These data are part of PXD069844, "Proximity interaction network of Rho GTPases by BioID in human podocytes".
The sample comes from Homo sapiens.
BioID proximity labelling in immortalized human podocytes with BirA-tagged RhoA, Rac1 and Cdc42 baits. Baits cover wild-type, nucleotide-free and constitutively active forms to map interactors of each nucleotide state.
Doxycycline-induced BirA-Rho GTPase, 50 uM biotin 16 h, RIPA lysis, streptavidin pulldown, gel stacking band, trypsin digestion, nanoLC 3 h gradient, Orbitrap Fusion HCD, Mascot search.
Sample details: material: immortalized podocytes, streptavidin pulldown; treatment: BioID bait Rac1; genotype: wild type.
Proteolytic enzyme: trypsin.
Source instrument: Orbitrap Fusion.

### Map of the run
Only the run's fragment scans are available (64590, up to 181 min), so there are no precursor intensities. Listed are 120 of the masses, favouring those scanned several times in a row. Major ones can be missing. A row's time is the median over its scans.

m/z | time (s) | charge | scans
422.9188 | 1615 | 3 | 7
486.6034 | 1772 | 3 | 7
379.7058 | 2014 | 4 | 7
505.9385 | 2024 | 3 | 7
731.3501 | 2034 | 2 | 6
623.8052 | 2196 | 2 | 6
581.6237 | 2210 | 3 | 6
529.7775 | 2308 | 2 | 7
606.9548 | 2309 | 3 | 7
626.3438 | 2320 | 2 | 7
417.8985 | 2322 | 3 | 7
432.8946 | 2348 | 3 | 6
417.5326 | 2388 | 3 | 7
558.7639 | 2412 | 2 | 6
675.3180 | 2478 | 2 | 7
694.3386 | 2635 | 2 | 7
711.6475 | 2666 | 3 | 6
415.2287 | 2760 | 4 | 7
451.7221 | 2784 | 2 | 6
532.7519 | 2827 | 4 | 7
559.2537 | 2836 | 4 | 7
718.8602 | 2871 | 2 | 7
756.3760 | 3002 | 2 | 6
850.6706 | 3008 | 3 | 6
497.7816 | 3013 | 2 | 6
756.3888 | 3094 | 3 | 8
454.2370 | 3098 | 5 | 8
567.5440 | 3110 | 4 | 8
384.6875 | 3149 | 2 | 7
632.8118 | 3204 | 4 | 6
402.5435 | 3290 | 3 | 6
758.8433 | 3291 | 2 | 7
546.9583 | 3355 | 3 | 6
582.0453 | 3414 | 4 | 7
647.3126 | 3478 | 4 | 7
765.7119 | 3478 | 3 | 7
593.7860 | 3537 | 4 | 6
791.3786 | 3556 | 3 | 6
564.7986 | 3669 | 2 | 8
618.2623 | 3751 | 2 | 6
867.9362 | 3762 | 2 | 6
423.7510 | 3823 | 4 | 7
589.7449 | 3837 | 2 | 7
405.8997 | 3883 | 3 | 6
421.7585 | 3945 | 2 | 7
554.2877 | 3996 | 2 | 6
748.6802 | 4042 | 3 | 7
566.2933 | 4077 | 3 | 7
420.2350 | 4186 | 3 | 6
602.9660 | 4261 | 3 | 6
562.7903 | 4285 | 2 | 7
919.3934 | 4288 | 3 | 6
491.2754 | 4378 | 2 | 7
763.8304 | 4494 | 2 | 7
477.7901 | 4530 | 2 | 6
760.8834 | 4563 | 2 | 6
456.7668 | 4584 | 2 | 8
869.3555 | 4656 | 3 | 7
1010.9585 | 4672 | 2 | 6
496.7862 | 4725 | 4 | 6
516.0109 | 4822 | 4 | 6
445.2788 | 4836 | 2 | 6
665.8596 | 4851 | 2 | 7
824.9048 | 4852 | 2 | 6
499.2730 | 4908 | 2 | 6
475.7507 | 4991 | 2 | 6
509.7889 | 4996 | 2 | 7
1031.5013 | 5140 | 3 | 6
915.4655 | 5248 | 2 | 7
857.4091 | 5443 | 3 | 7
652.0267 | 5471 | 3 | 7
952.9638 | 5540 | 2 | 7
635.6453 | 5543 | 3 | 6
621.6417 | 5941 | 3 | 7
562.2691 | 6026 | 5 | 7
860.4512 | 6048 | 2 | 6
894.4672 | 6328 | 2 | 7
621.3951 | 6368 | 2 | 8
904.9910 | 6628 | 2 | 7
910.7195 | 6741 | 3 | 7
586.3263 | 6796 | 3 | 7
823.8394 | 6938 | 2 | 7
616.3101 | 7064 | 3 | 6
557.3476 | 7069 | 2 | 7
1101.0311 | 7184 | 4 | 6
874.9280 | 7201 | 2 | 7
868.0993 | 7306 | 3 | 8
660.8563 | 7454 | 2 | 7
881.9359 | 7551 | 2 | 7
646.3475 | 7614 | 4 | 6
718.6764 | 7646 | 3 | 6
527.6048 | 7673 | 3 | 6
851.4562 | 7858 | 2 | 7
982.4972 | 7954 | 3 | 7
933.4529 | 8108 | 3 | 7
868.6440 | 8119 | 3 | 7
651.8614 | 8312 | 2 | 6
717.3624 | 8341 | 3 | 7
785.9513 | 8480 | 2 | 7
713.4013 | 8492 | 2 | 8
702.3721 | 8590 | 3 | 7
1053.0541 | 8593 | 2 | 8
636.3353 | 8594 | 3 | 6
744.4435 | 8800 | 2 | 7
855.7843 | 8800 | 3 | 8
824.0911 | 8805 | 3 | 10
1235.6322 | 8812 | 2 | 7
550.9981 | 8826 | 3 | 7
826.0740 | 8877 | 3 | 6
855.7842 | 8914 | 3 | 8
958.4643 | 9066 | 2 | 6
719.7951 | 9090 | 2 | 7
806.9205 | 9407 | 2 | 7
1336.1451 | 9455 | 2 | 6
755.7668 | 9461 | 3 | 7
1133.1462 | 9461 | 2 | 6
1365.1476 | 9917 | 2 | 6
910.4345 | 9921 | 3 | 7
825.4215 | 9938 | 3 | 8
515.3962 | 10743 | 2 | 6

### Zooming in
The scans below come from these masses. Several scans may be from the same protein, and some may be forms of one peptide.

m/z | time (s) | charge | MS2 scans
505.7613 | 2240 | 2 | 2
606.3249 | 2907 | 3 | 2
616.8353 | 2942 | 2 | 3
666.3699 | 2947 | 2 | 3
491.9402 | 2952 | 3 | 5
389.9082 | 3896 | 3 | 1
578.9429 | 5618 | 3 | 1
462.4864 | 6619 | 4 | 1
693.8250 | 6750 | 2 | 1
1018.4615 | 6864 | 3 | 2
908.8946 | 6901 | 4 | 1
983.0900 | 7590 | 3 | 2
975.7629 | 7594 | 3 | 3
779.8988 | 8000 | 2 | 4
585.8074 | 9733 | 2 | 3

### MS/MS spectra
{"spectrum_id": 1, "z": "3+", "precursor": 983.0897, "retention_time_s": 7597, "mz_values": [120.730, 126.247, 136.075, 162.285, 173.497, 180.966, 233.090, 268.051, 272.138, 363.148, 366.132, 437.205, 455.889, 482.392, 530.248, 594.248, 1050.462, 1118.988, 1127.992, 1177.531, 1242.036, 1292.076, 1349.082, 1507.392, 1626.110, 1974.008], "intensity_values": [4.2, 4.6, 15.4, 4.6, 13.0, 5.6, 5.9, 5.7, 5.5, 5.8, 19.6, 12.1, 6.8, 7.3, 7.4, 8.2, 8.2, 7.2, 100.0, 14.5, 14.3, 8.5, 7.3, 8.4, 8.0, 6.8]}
Candidate: YSDVEVPASVTGYSFASDGDSGTC[+58.0055]SPLR with a sodium ion in place of a proton (+21.982 Da) (unlocalised)
Reliability: toss-up
Source protein: Alpha-adducin (ADD1, P35611), if the peptide is right
Matched peaks: y10 1050.462 | y22++ 1127.992 | y23++ 1177.531 | y24++ 1242.036 | y26++ 1349.082 | b3 366.132 | b5 594.248 | y22-H2O++ 1118.988 | b2-H2O 233.090 | Y immonium 136.075

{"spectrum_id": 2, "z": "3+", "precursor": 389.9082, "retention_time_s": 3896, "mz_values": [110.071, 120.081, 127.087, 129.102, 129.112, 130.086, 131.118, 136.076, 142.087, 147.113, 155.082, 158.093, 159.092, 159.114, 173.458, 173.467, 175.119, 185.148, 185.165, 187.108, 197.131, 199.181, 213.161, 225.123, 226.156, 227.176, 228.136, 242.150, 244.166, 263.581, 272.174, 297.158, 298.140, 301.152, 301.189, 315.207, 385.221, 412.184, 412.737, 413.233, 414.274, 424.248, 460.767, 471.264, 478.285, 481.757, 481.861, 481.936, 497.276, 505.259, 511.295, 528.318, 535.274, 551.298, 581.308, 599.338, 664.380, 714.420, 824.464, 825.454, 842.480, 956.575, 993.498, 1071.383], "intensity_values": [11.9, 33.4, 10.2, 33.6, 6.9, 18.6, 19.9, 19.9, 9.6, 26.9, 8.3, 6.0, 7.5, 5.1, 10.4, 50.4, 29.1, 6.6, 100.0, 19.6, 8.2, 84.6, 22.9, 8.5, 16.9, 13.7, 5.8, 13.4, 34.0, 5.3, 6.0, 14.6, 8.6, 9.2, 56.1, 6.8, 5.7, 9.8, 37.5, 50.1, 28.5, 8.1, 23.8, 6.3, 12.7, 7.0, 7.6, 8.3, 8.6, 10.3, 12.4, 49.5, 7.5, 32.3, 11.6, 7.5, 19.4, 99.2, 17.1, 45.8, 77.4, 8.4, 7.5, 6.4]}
Candidate: VLIQK[+58.0055]NLGPK
Reliability: likely
Source protein: Alpha-adducin (ADD1, P35611), if the peptide is right
Matched peaks: y1 147.113 | y2 244.166 | y3 301.189 | y4 414.274 | y5 528.318 | y6 714.420 | y7 842.480 | y8++ 478.285 | b2 213.161 | y1-H2O 129.102 | y1-NH3 130.086 | y2-H2O 226.156 | y5-NH3 511.295 | y7-NH3 825.454 | y7-NH3++ 413.233 | a2 185.165 | internal-GP-CO 127.087 | internal-GP 155.082 | internal-LI-CO 199.181 | internal-LI 227.176 | internal-NL 228.136 | internal-IQ 242.150 | internal-K[+58.0055]N 301.152

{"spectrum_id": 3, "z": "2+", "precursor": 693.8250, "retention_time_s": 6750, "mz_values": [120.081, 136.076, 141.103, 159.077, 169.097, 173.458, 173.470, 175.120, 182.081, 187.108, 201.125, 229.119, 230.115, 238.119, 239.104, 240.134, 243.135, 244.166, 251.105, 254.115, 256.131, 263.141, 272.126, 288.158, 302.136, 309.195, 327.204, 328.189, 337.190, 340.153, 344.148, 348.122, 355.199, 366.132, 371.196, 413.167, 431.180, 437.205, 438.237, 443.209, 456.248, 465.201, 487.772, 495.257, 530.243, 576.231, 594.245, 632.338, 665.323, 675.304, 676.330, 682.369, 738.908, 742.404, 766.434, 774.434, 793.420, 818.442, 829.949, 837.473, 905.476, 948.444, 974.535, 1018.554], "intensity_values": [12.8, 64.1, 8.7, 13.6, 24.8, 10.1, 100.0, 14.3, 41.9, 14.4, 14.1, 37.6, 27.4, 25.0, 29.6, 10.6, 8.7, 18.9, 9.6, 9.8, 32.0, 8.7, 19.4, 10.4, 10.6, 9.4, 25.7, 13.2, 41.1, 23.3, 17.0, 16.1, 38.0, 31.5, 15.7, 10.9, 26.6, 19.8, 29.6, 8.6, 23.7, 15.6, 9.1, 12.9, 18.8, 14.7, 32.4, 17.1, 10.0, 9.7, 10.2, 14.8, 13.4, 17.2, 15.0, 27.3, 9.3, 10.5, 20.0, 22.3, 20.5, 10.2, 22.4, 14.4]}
Candidate: YSDVEVPASVTGY
Reliability: near certain
Source protein: Alpha-adducin (ADD1, P35611)
Matched peaks: y1 182.081 | y2 239.104 | y3 340.153 | y8 793.420 | b2 251.105 | b3 366.132 | b4 465.201 | b5 594.245 | b9 948.444 | y7-H2O 676.330 | b3-H2O 348.122 | b5-H2O 576.231 | b6-H2O 675.304 | a4 437.205 | internal-PAS-H2O 238.119 | internal-PAS 256.131 | internal-SVT 288.158 | internal-SDV 302.136 | internal-VEV 328.189 | internal-DVE 344.148 | internal-VPAS 355.199 | internal-SDVE 431.180 | internal-PASVT 456.248 | Y immonium 136.076

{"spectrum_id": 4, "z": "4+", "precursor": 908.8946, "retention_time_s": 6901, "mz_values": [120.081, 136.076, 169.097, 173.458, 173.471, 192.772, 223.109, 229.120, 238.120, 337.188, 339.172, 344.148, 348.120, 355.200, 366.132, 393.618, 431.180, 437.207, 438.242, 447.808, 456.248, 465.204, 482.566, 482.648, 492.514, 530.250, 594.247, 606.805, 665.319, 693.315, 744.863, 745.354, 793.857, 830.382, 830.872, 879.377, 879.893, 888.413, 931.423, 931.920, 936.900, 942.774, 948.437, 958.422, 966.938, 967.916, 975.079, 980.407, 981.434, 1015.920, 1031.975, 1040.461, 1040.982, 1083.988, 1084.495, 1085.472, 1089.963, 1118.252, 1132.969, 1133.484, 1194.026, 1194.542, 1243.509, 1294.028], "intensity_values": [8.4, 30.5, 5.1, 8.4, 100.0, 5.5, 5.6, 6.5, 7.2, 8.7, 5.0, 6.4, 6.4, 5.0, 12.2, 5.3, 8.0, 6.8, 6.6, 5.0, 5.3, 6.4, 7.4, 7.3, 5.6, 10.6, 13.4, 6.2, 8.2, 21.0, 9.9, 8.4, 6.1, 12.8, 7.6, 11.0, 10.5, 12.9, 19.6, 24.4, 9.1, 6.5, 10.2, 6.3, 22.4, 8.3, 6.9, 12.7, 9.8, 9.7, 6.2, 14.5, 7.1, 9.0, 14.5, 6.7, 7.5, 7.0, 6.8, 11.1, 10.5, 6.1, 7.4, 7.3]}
Candidate: YSDVEVPASVTGYSFASDGDSGTC[+58.0055]S[+79.9663]PLRHSFQK
Reliability: long shot
Competing matches: YSDVEVPASVTGYSFASDGDSGTC[+58.0055]SPLRHS[+79.9663]FQK, long shot; YSDVEVPASVTGYSFASDGDS[+79.9663]GTC[+58.0055]SPLRHSFQK, long shot
The doubt is over which residue is modified.
Source protein: Alpha-adducin (ADD1, P35611), if the peptide is right
Matched peaks for the first candidate: y15++ 879.377 | y16++ 936.900 | y17++ 980.407 | y18++ 1015.920 | y20++ 1132.969 | b3 366.132 | b4 465.204 | b5 594.247 | b6 693.315 | b9 948.437 | y15-H3PO4++ 830.382 | y17-H3PO4++ 931.423 | y18-H3PO4++ 966.938 | y19-H3PO4++ 1040.461 | y20-H3PO4++ 1083.988 | y22-H3PO4++ 1194.026 | b3-H2O 348.120 | a2 223.109 | a4 437.207 | a6 665.319 | internal-DVE 344.148 | internal-VPAS 355.200 | internal-SDVE 431.180 | internal-PASVT 456.248 | F immonium 120.081 | Y immonium 136.076 | y17-H3PO4++ 13C 931.920 | y20-H3PO4++ 13C 1084.495

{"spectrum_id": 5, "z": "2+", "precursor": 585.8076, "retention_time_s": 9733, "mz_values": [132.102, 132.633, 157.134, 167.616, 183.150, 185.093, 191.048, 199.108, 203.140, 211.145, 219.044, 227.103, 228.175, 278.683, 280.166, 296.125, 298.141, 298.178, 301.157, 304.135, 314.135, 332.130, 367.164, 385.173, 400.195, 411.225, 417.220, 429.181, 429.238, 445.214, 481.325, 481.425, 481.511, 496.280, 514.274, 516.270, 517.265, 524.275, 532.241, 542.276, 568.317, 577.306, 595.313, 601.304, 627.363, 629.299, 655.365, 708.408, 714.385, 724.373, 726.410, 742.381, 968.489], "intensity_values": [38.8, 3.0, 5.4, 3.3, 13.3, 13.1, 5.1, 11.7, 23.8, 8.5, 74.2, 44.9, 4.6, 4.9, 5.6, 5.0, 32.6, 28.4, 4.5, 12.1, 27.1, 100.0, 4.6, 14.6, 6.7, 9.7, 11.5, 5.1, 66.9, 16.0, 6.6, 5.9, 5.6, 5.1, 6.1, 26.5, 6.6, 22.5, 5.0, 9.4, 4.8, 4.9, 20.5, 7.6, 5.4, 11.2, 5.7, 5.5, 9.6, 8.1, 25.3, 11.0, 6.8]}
Candidate: C[+58.0055]GLLPISPEAL
Reliability: near certain
Source protein: Alpha-adducin (ADD1, P35611)
Matched peaks: y1 132.102 | y2 203.140 | y4 429.238 | y5 516.270 | y7 726.410 | b2 219.044 | b3 332.130 | b4 445.214 | b5 542.276 | b7 742.381 | b9 968.489 | y4-H2O 411.225 | y7-H2O 708.408 | b7-H2O 724.373 | a2 191.048 | a3 304.135 | a4 417.220 | a5 514.274 | a7 714.385 | parent-NH3++ 577.306 | internal-LP-CO 183.150 | internal-SP 185.093 | internal-PE-CO 199.108 | internal-LP 211.145 | internal-PE 227.103 | internal-PIS-H2O 280.166 | internal-SPE-H2O 296.125 | internal-PEA 298.141 | internal-PIS 298.178 | internal-SPE 314.135 | internal-SPEA 385.173 | internal-PISPE 524.275 | internal-PISPEA 595.313

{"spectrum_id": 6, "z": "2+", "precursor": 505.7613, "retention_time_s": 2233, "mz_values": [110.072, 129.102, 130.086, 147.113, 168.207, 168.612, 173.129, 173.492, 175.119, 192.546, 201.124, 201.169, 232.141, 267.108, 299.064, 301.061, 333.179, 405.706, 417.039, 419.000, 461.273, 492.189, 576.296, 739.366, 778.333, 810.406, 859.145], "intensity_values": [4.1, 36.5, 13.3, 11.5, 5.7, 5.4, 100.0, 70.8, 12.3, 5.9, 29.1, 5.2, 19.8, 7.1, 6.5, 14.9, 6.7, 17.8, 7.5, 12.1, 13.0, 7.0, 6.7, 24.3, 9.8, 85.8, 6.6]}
Candidate: SIAYDKGEK
Reliability: near certain
Source protein: Alpha-adducin (ADD1, P35611)
Matched peaks: y1 147.113 | y3 333.179 | y4 461.273 | y5 576.296 | y6 739.366 | y7 810.406 | y7++ 405.706 | b2 201.124 | y1-H2O 129.102 | y1-NH3 130.086 | a2 173.129

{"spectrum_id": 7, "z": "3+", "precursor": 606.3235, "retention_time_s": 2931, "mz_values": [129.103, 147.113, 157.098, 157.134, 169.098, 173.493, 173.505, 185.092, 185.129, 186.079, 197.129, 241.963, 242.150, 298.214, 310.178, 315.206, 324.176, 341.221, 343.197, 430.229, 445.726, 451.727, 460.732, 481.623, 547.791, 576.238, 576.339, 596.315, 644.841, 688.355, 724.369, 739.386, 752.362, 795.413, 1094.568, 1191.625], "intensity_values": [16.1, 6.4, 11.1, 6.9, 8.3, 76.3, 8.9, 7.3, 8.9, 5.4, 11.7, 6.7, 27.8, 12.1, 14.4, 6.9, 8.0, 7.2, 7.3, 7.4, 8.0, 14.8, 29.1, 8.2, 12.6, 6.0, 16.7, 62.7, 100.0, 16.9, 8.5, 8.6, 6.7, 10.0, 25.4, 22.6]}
Candidate: AAVVTSPPPTTAPHK[+58.0055]ER
Reliability: likely
Source protein: Alpha-adducin (ADD1, P35611), if the peptide is right
Matched peaks: y5 724.369 | y6 795.413 | y9 1094.568 | y9++ 547.791 | y10 1191.625 | y10++ 596.315 | y11++ 644.841 | y12++ 688.355 | b3 242.150 | b4 341.221 | internal-SP-CO 157.098 | internal-AP 169.098 | internal-SP 185.092

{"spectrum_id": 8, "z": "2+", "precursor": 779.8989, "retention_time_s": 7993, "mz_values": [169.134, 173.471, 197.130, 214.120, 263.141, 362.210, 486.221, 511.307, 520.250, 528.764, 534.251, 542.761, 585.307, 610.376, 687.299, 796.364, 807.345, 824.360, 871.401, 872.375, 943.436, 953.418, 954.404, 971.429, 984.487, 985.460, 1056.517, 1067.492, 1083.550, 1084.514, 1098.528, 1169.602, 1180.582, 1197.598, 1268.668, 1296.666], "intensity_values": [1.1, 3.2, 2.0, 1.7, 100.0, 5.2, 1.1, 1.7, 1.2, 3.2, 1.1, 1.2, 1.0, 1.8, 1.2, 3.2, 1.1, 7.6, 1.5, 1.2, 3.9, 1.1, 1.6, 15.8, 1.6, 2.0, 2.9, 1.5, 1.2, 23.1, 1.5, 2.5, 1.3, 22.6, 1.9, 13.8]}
Candidate: VNSEQEHFLIVPF
Reliability: near certain
Source protein: Alpha-adducin (ADD1, P35611)
Matched peaks: y2 263.141 | y3 362.210 | b2 214.120 | b6 687.299 | b7 824.360 | b8 971.429 | b8++ 486.221 | b9 1084.514 | b9++ 542.761 | b10 1197.598 | b11 1296.666 | b8-H2O 953.418 | b8-NH3 954.404 | b9-NH3 1067.492 | b9-NH3++ 534.251 | b10-NH3 1180.582 | a7 796.364 | a8 943.436 | a9 1056.517 | a10 1169.602 | a11 1268.668 | internal-VP-CO 169.134 | internal-VP 197.130 | internal-HFLI 511.307

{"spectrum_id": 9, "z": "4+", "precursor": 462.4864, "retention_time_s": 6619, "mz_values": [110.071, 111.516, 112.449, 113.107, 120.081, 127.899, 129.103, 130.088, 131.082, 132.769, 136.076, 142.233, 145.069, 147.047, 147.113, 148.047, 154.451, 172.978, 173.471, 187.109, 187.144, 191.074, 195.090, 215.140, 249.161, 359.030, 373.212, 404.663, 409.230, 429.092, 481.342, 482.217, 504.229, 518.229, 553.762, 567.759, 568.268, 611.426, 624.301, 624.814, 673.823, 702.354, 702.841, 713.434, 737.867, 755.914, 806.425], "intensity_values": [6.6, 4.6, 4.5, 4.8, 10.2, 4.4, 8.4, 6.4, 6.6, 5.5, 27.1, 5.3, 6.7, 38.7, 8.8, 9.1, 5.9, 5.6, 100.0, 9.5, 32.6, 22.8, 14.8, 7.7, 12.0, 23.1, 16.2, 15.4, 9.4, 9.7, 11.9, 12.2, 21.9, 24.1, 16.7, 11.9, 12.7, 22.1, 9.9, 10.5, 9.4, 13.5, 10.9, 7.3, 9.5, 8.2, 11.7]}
Candidate: TLASAGGPDNLVLLNPEK with a calcium ion in place of two protons (+37.947 Da) (unlocalised)
Reliability: toss-up
Source protein: Alpha-adducin (ADD1, P35611), if the peptide is right
Matched peaks: y1 147.113 | y3++ 187.109 | y13++ 702.354 | y14++ 737.867 | b2 215.140 | b4 373.212 | y1-H2O 129.103 | y1-NH3 130.088 | a2 187.144

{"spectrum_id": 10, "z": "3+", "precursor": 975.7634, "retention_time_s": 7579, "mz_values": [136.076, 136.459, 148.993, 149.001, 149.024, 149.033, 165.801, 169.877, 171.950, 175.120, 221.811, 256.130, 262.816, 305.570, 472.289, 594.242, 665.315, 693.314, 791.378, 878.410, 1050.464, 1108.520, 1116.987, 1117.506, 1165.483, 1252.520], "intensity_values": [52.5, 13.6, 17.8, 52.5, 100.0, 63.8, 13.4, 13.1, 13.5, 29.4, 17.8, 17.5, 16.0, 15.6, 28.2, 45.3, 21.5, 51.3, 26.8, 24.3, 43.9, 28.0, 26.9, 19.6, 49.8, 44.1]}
Candidate: YSDVEVPASVTGYSFASDGDSGTC[+58.0055]SPLR
Reliability: very likely
Source protein: Alpha-adducin (ADD1, P35611)
Matched peaks: y1 175.120 | y4 472.289 | y7 791.378 | y8 878.410 | y10 1050.464 | y11 1165.483 | y12 1252.520 | y22++ 1116.987 | b5 594.242 | b6 693.314 | a6 665.315 | internal-PAS 256.130 | Y immonium 136.076

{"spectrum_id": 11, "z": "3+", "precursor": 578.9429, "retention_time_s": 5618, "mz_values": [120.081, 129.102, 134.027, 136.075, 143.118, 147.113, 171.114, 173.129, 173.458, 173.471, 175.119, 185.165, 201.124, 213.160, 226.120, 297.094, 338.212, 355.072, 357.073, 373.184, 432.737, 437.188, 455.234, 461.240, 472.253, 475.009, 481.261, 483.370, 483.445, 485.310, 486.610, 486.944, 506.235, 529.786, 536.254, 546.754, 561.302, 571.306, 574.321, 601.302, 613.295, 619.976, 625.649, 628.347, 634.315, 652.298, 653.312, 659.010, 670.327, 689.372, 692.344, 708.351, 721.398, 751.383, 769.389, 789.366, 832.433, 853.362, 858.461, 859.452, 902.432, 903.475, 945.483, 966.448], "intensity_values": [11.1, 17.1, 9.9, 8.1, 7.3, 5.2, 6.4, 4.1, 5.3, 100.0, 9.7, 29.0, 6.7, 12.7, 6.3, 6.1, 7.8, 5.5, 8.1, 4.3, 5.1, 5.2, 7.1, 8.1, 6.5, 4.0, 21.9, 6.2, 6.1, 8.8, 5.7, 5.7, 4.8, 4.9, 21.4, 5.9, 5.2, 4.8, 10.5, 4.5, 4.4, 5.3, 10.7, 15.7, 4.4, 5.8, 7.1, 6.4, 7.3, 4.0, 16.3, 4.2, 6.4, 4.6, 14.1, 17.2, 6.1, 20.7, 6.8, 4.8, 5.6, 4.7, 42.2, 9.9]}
Candidate: TAGPQSQVLC[+58.0055]GVVM[+15.9949]DR
Reliability: near certain
Source protein: Alpha-adducin (ADD1, P35611)
Matched peaks: y1 175.119 | y3 437.188 | y4 536.254 | y6 692.344 | y7 853.362 | y8 966.448 | b5 455.234 | b7 670.327 | b8 769.389 | y3-CH4SO 373.184 | y4-CH4SO 472.253 | y6-CH4SO 628.347 | y7-CH4SO 789.366 | b7-H2O 652.298 | b8-H2O 751.383

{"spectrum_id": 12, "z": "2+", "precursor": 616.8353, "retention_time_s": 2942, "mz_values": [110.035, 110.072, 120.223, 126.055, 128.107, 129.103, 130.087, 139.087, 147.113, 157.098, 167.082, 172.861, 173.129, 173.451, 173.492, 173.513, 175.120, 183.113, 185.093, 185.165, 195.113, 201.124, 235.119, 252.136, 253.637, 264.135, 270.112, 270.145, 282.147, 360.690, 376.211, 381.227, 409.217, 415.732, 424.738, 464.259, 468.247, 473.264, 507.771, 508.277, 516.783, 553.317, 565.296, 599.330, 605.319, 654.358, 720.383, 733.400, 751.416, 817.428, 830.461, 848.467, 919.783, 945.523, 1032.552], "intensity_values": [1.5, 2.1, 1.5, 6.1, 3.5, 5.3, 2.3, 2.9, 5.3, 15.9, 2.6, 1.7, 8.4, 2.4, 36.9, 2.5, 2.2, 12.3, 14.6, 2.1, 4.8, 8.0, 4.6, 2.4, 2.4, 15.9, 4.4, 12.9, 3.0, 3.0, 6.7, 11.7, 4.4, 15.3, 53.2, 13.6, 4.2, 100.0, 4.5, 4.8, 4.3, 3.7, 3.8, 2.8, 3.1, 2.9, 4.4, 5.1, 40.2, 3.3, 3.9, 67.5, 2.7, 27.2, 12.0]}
Candidate: VTSPPPTTAPHK
Reliability: near certain
Source protein: Alpha-adducin (ADD1, P35611)
Matched peaks: y1 147.113 | y3 381.227 | y5 553.317 | y6 654.358 | y7 751.416 | y7++ 376.211 | y8 848.467 | y8++ 424.738 | y9 945.523 | y9++ 473.264 | y10 1032.552 | y10++ 516.783 | b2 201.124 | y1-H2O 129.103 | y1-NH3 130.087 | y7-H2O 733.400 | y8-H2O 830.461 | y8-H2O++ 415.732 | y10-H2O++ 507.771 | b2-H2O 183.113 | b3-H2O 270.145 | b5-H2O 464.259 | a2 173.129 | internal-SP-CO 157.098 | internal-SP-H2O 167.082 | internal-SP 185.093 | internal-PP 195.113 | internal-PH 235.119 | internal-SPP-H2O 264.135 | internal-SPP 282.147 | internal-PPTTA 468.247 | H immonium 110.072 | y10-H2O++ 13C 508.277

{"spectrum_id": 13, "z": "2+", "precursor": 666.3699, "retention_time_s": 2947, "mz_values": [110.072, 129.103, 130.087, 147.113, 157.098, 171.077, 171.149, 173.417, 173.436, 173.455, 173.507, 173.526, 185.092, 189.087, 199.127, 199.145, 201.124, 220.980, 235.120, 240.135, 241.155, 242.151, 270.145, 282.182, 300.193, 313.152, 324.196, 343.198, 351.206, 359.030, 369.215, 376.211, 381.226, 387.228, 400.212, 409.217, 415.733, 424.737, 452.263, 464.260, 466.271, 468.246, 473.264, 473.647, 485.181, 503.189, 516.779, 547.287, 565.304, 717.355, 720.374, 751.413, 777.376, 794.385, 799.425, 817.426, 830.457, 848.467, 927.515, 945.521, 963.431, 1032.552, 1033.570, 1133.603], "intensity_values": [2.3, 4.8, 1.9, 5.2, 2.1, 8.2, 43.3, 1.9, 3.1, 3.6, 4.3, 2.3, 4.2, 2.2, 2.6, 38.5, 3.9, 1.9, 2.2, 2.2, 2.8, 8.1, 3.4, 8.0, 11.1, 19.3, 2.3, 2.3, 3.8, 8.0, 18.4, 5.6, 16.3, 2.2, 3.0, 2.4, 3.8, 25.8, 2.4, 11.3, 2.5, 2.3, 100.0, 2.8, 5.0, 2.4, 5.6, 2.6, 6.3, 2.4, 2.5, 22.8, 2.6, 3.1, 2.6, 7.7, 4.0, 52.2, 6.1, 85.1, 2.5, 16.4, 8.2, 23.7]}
Relative to scan 12, the neutral mass is about 99.07 Da heavier. The peaks in common include that scan's y7, y7++, y8, y8++, y9, y9++, y10 and y10++. Shifted by that mass: that scan's b2 to 300.193 (b3 here).
Candidate: VVTSPPPTTAPHK
Reliability: near certain
Source protein: Alpha-adducin (ADD1, P35611)
Matched peaks: y1 147.113 | y3 381.226 | y4 452.263 | y7 751.413 | y7++ 376.211 | y8 848.467 | y8++ 424.737 | y9 945.521 | y9++ 473.264 | y10 1032.552 | y10++ 516.779 | y11 1133.603 | b2 199.145 | b3 300.193 | b4 387.228 | y1-H2O 129.103 | y1-NH3 130.087 | y8-H2O 830.457 | y8-H2O++ 415.733 | y9-H2O 927.515 | y9-H2O++ 464.260 | b3-H2O 282.182 | b4-H2O 369.215 | b5-H2O 466.271 | a2 171.149 | internal-SP-CO 157.098 | internal-TS-H2O 171.077 | internal-SP 185.092 | internal-TS 189.087 | internal-VT 201.124 | internal-PH 235.120 | internal-TAP 270.145 | internal-PPTTA 468.246 | internal-PPPTTA 565.304 | H immonium 110.072

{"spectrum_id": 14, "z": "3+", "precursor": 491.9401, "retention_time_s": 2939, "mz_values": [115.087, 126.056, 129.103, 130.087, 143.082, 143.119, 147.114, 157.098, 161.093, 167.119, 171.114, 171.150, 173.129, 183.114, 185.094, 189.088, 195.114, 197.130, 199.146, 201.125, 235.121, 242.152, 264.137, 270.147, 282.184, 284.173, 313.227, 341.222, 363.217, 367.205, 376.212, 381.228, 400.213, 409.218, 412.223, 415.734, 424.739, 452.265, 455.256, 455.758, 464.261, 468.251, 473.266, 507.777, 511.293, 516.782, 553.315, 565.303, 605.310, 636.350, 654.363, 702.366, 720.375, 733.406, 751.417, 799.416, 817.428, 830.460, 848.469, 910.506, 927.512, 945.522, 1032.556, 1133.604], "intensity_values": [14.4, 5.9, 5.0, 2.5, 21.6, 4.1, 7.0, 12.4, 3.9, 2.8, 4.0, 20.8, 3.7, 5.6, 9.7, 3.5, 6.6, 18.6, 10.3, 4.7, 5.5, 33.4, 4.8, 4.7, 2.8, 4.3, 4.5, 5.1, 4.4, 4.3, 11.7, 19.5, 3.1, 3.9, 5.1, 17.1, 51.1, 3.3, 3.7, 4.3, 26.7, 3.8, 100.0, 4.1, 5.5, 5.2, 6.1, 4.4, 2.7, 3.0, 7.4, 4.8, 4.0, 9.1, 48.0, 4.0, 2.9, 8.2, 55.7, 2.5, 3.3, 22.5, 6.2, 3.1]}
Compared with scan 13, this peptide measures about 142.07 Da heavier. Shared peaks include that scan's y7++, y8, y8++, y9, y9++, y10, y10++ and y11. Moved by the same mass: that scan's b2 to 341.222 (b4 here).
Candidate: AAVVTSPPPTTAPHK
Reliability: near certain
Source protein: Alpha-adducin (ADD1, P35611)
Matched peaks: y1 147.114 | y2 284.173 | y3 381.228 | y4 452.265 | y5 553.315 | y6 654.363 | y7 751.417 | y7++ 376.212 | y8 848.469 | y8++ 424.739 | y9 945.522 | y9++ 473.266 | y10 1032.556 | y10++ 516.782 | y11 1133.604 | b2 143.082 | b3 242.152 | b4 341.222 | y1-H2O 129.103 | y1-NH3 130.087 | y3-H2O 363.217 | y6-H2O 636.350 | y7-H2O 733.406 | y7-H2O++ 367.205 | y8-H2O 830.460 | y8-H2O++ 415.734 | y9-H2O 927.512 | y9-H2O++ 464.261 | y10-H2O++ 507.777 | b6-H2O 511.293 | a2 115.087 | a4 313.227 | internal-AV-CO 143.119 | internal-SP-CO 157.098 | internal-TS-CO 161.093 | internal-PP-CO 167.119 | internal-AV 171.114 | internal-VV-CO 171.150 | internal-VT-CO 173.129 | internal-VT-H2O 183.114 | internal-SP 185.094 | internal-TS 189.088 | internal-PP 195.114 | internal-VV 199.146 | internal-VT 201.125 | internal-PH 235.121 | internal-TAP 270.147 | internal-PPTTA 468.251 | internal-PPPTTA 565.303 | internal-PTTAPH 605.310

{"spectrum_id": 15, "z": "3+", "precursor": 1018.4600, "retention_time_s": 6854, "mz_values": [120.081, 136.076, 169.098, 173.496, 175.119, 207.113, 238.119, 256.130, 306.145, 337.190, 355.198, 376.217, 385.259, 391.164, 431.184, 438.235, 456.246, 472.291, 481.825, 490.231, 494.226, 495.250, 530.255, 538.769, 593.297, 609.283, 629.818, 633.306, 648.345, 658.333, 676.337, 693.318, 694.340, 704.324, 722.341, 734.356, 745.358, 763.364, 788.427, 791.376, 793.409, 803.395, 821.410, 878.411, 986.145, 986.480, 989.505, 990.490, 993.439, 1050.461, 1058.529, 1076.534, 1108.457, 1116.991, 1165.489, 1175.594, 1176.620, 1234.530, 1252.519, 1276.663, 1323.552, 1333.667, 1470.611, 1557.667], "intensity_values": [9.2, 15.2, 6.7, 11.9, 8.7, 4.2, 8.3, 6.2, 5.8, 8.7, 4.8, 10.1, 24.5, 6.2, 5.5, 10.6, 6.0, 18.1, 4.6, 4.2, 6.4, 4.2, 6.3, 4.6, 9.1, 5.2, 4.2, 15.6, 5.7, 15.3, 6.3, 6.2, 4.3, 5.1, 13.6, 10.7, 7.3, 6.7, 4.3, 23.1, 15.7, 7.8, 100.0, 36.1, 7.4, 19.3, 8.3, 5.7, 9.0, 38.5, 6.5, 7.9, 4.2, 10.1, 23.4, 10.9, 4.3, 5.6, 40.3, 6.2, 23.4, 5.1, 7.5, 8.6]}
Compared with scan 10, this peptide measures about 128.09 Da heavier. Recurring here: scan 10's y1, y4, y7, y8, y10, y11, y12 and y22++. Shifted by that mass: that scan's b5 to 722.341 (b6 here), b6 to 821.410 (b7 here).
Candidate: KYSDVEVPASVTGYSFASDGDSGTC[+58.0055]SPLR
Reliability: near certain
Source protein: Alpha-adducin (ADD1, P35611)
Matched peaks: y1 175.119 | y3 385.259 | y4 472.291 | y5 633.306 | y6 734.356 | y7 791.376 | y8 878.411 | y9 993.439 | y10 1050.461 | y11 1165.489 | y12 1252.519 | y13 1323.552 | y14 1470.611 | y15 1557.667 | y22++ 1116.991 | b4 494.226 | b5 593.297 | b6 722.341 | b7 821.410 | b9 989.505 | b9++ 495.250 | b10 1076.534 | b10++ 538.769 | b11 1175.594 | b12 1276.663 | b13 1333.667 | b6-H2O 704.324 | b7-H2O 803.395 | b10-H2O 1058.529 | b10-NH3++ 530.255 | b12-H2O++ 629.818 | b13-H2O++ 658.333 | a6 694.340 | a7 793.409 | internal-PA 169.098 | internal-PAS-H2O 238.119 | internal-PAS 256.130 | internal-SFA 306.145 | internal-VPAS 355.198 | internal-SDVE 431.184 | internal-PASVT 456.246 | F immonium 120.081 | Y immonium 136.076

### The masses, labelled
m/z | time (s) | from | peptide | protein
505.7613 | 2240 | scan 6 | SIAYDKGEK | ADD1
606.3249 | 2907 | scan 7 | AAVVTSPPPTTAPHK[+58.0055]ER (uncertain) | ADD1, if the peptide is right
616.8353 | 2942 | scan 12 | VTSPPPTTAPHK | ADD1
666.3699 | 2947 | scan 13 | VVTSPPPTTAPHK | ADD1
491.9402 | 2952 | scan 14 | AAVVTSPPPTTAPHK | ADD1
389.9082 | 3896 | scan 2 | VLIQK[+58.0055]NLGPK (uncertain) | ADD1, if the peptide is right
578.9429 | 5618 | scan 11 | TAGPQSQVLC[+58.0055]GVVM[+15.9949]DR | ADD1
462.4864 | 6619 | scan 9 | TLASAGGPDNLVLLNPEK and a calcium ion in place of two protons (+37.947 Da), position not fixed by the fragments (only a guess) | ADD1, if the peptide is right
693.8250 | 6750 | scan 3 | YSDVEVPASVTGY | ADD1
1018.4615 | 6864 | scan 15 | KYSDVEVPASVTGYSFASDGDSGTC[+58.0055]SPLR | ADD1
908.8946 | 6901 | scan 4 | YSDVEVPASVTGYSFASDGDSGTC[+58.0055]S[+79.9663]PLRHSFQK (only a guess) | ADD1, if the peptide is right
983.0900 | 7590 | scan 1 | YSDVEVPASVTGYSFASDGDSGTC[+58.0055]SPLR with a sodium ion in place of a proton (+21.982 Da); the site is not settled (only a guess) | ADD1, if the peptide is right
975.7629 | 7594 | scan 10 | YSDVEVPASVTGYSFASDGDSGTC[+58.0055]SPLR | ADD1
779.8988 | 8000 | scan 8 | VNSEQEHFLIVPF | ADD1
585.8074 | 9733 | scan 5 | C[+58.0055]GLLPISPEAL | ADD1

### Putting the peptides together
- Scans 3, 5, 6, 8, 10, 11, 12, 13, 14 and 15: 10 peptides of Alpha-adducin (ADD1, P35611). These scans cover residues 7-21, 135-143, 173-185, 253-263, 406-434 and 516-531 of its 737 residues. Scans 1, 2, 4, 7 and 9 may belong here too.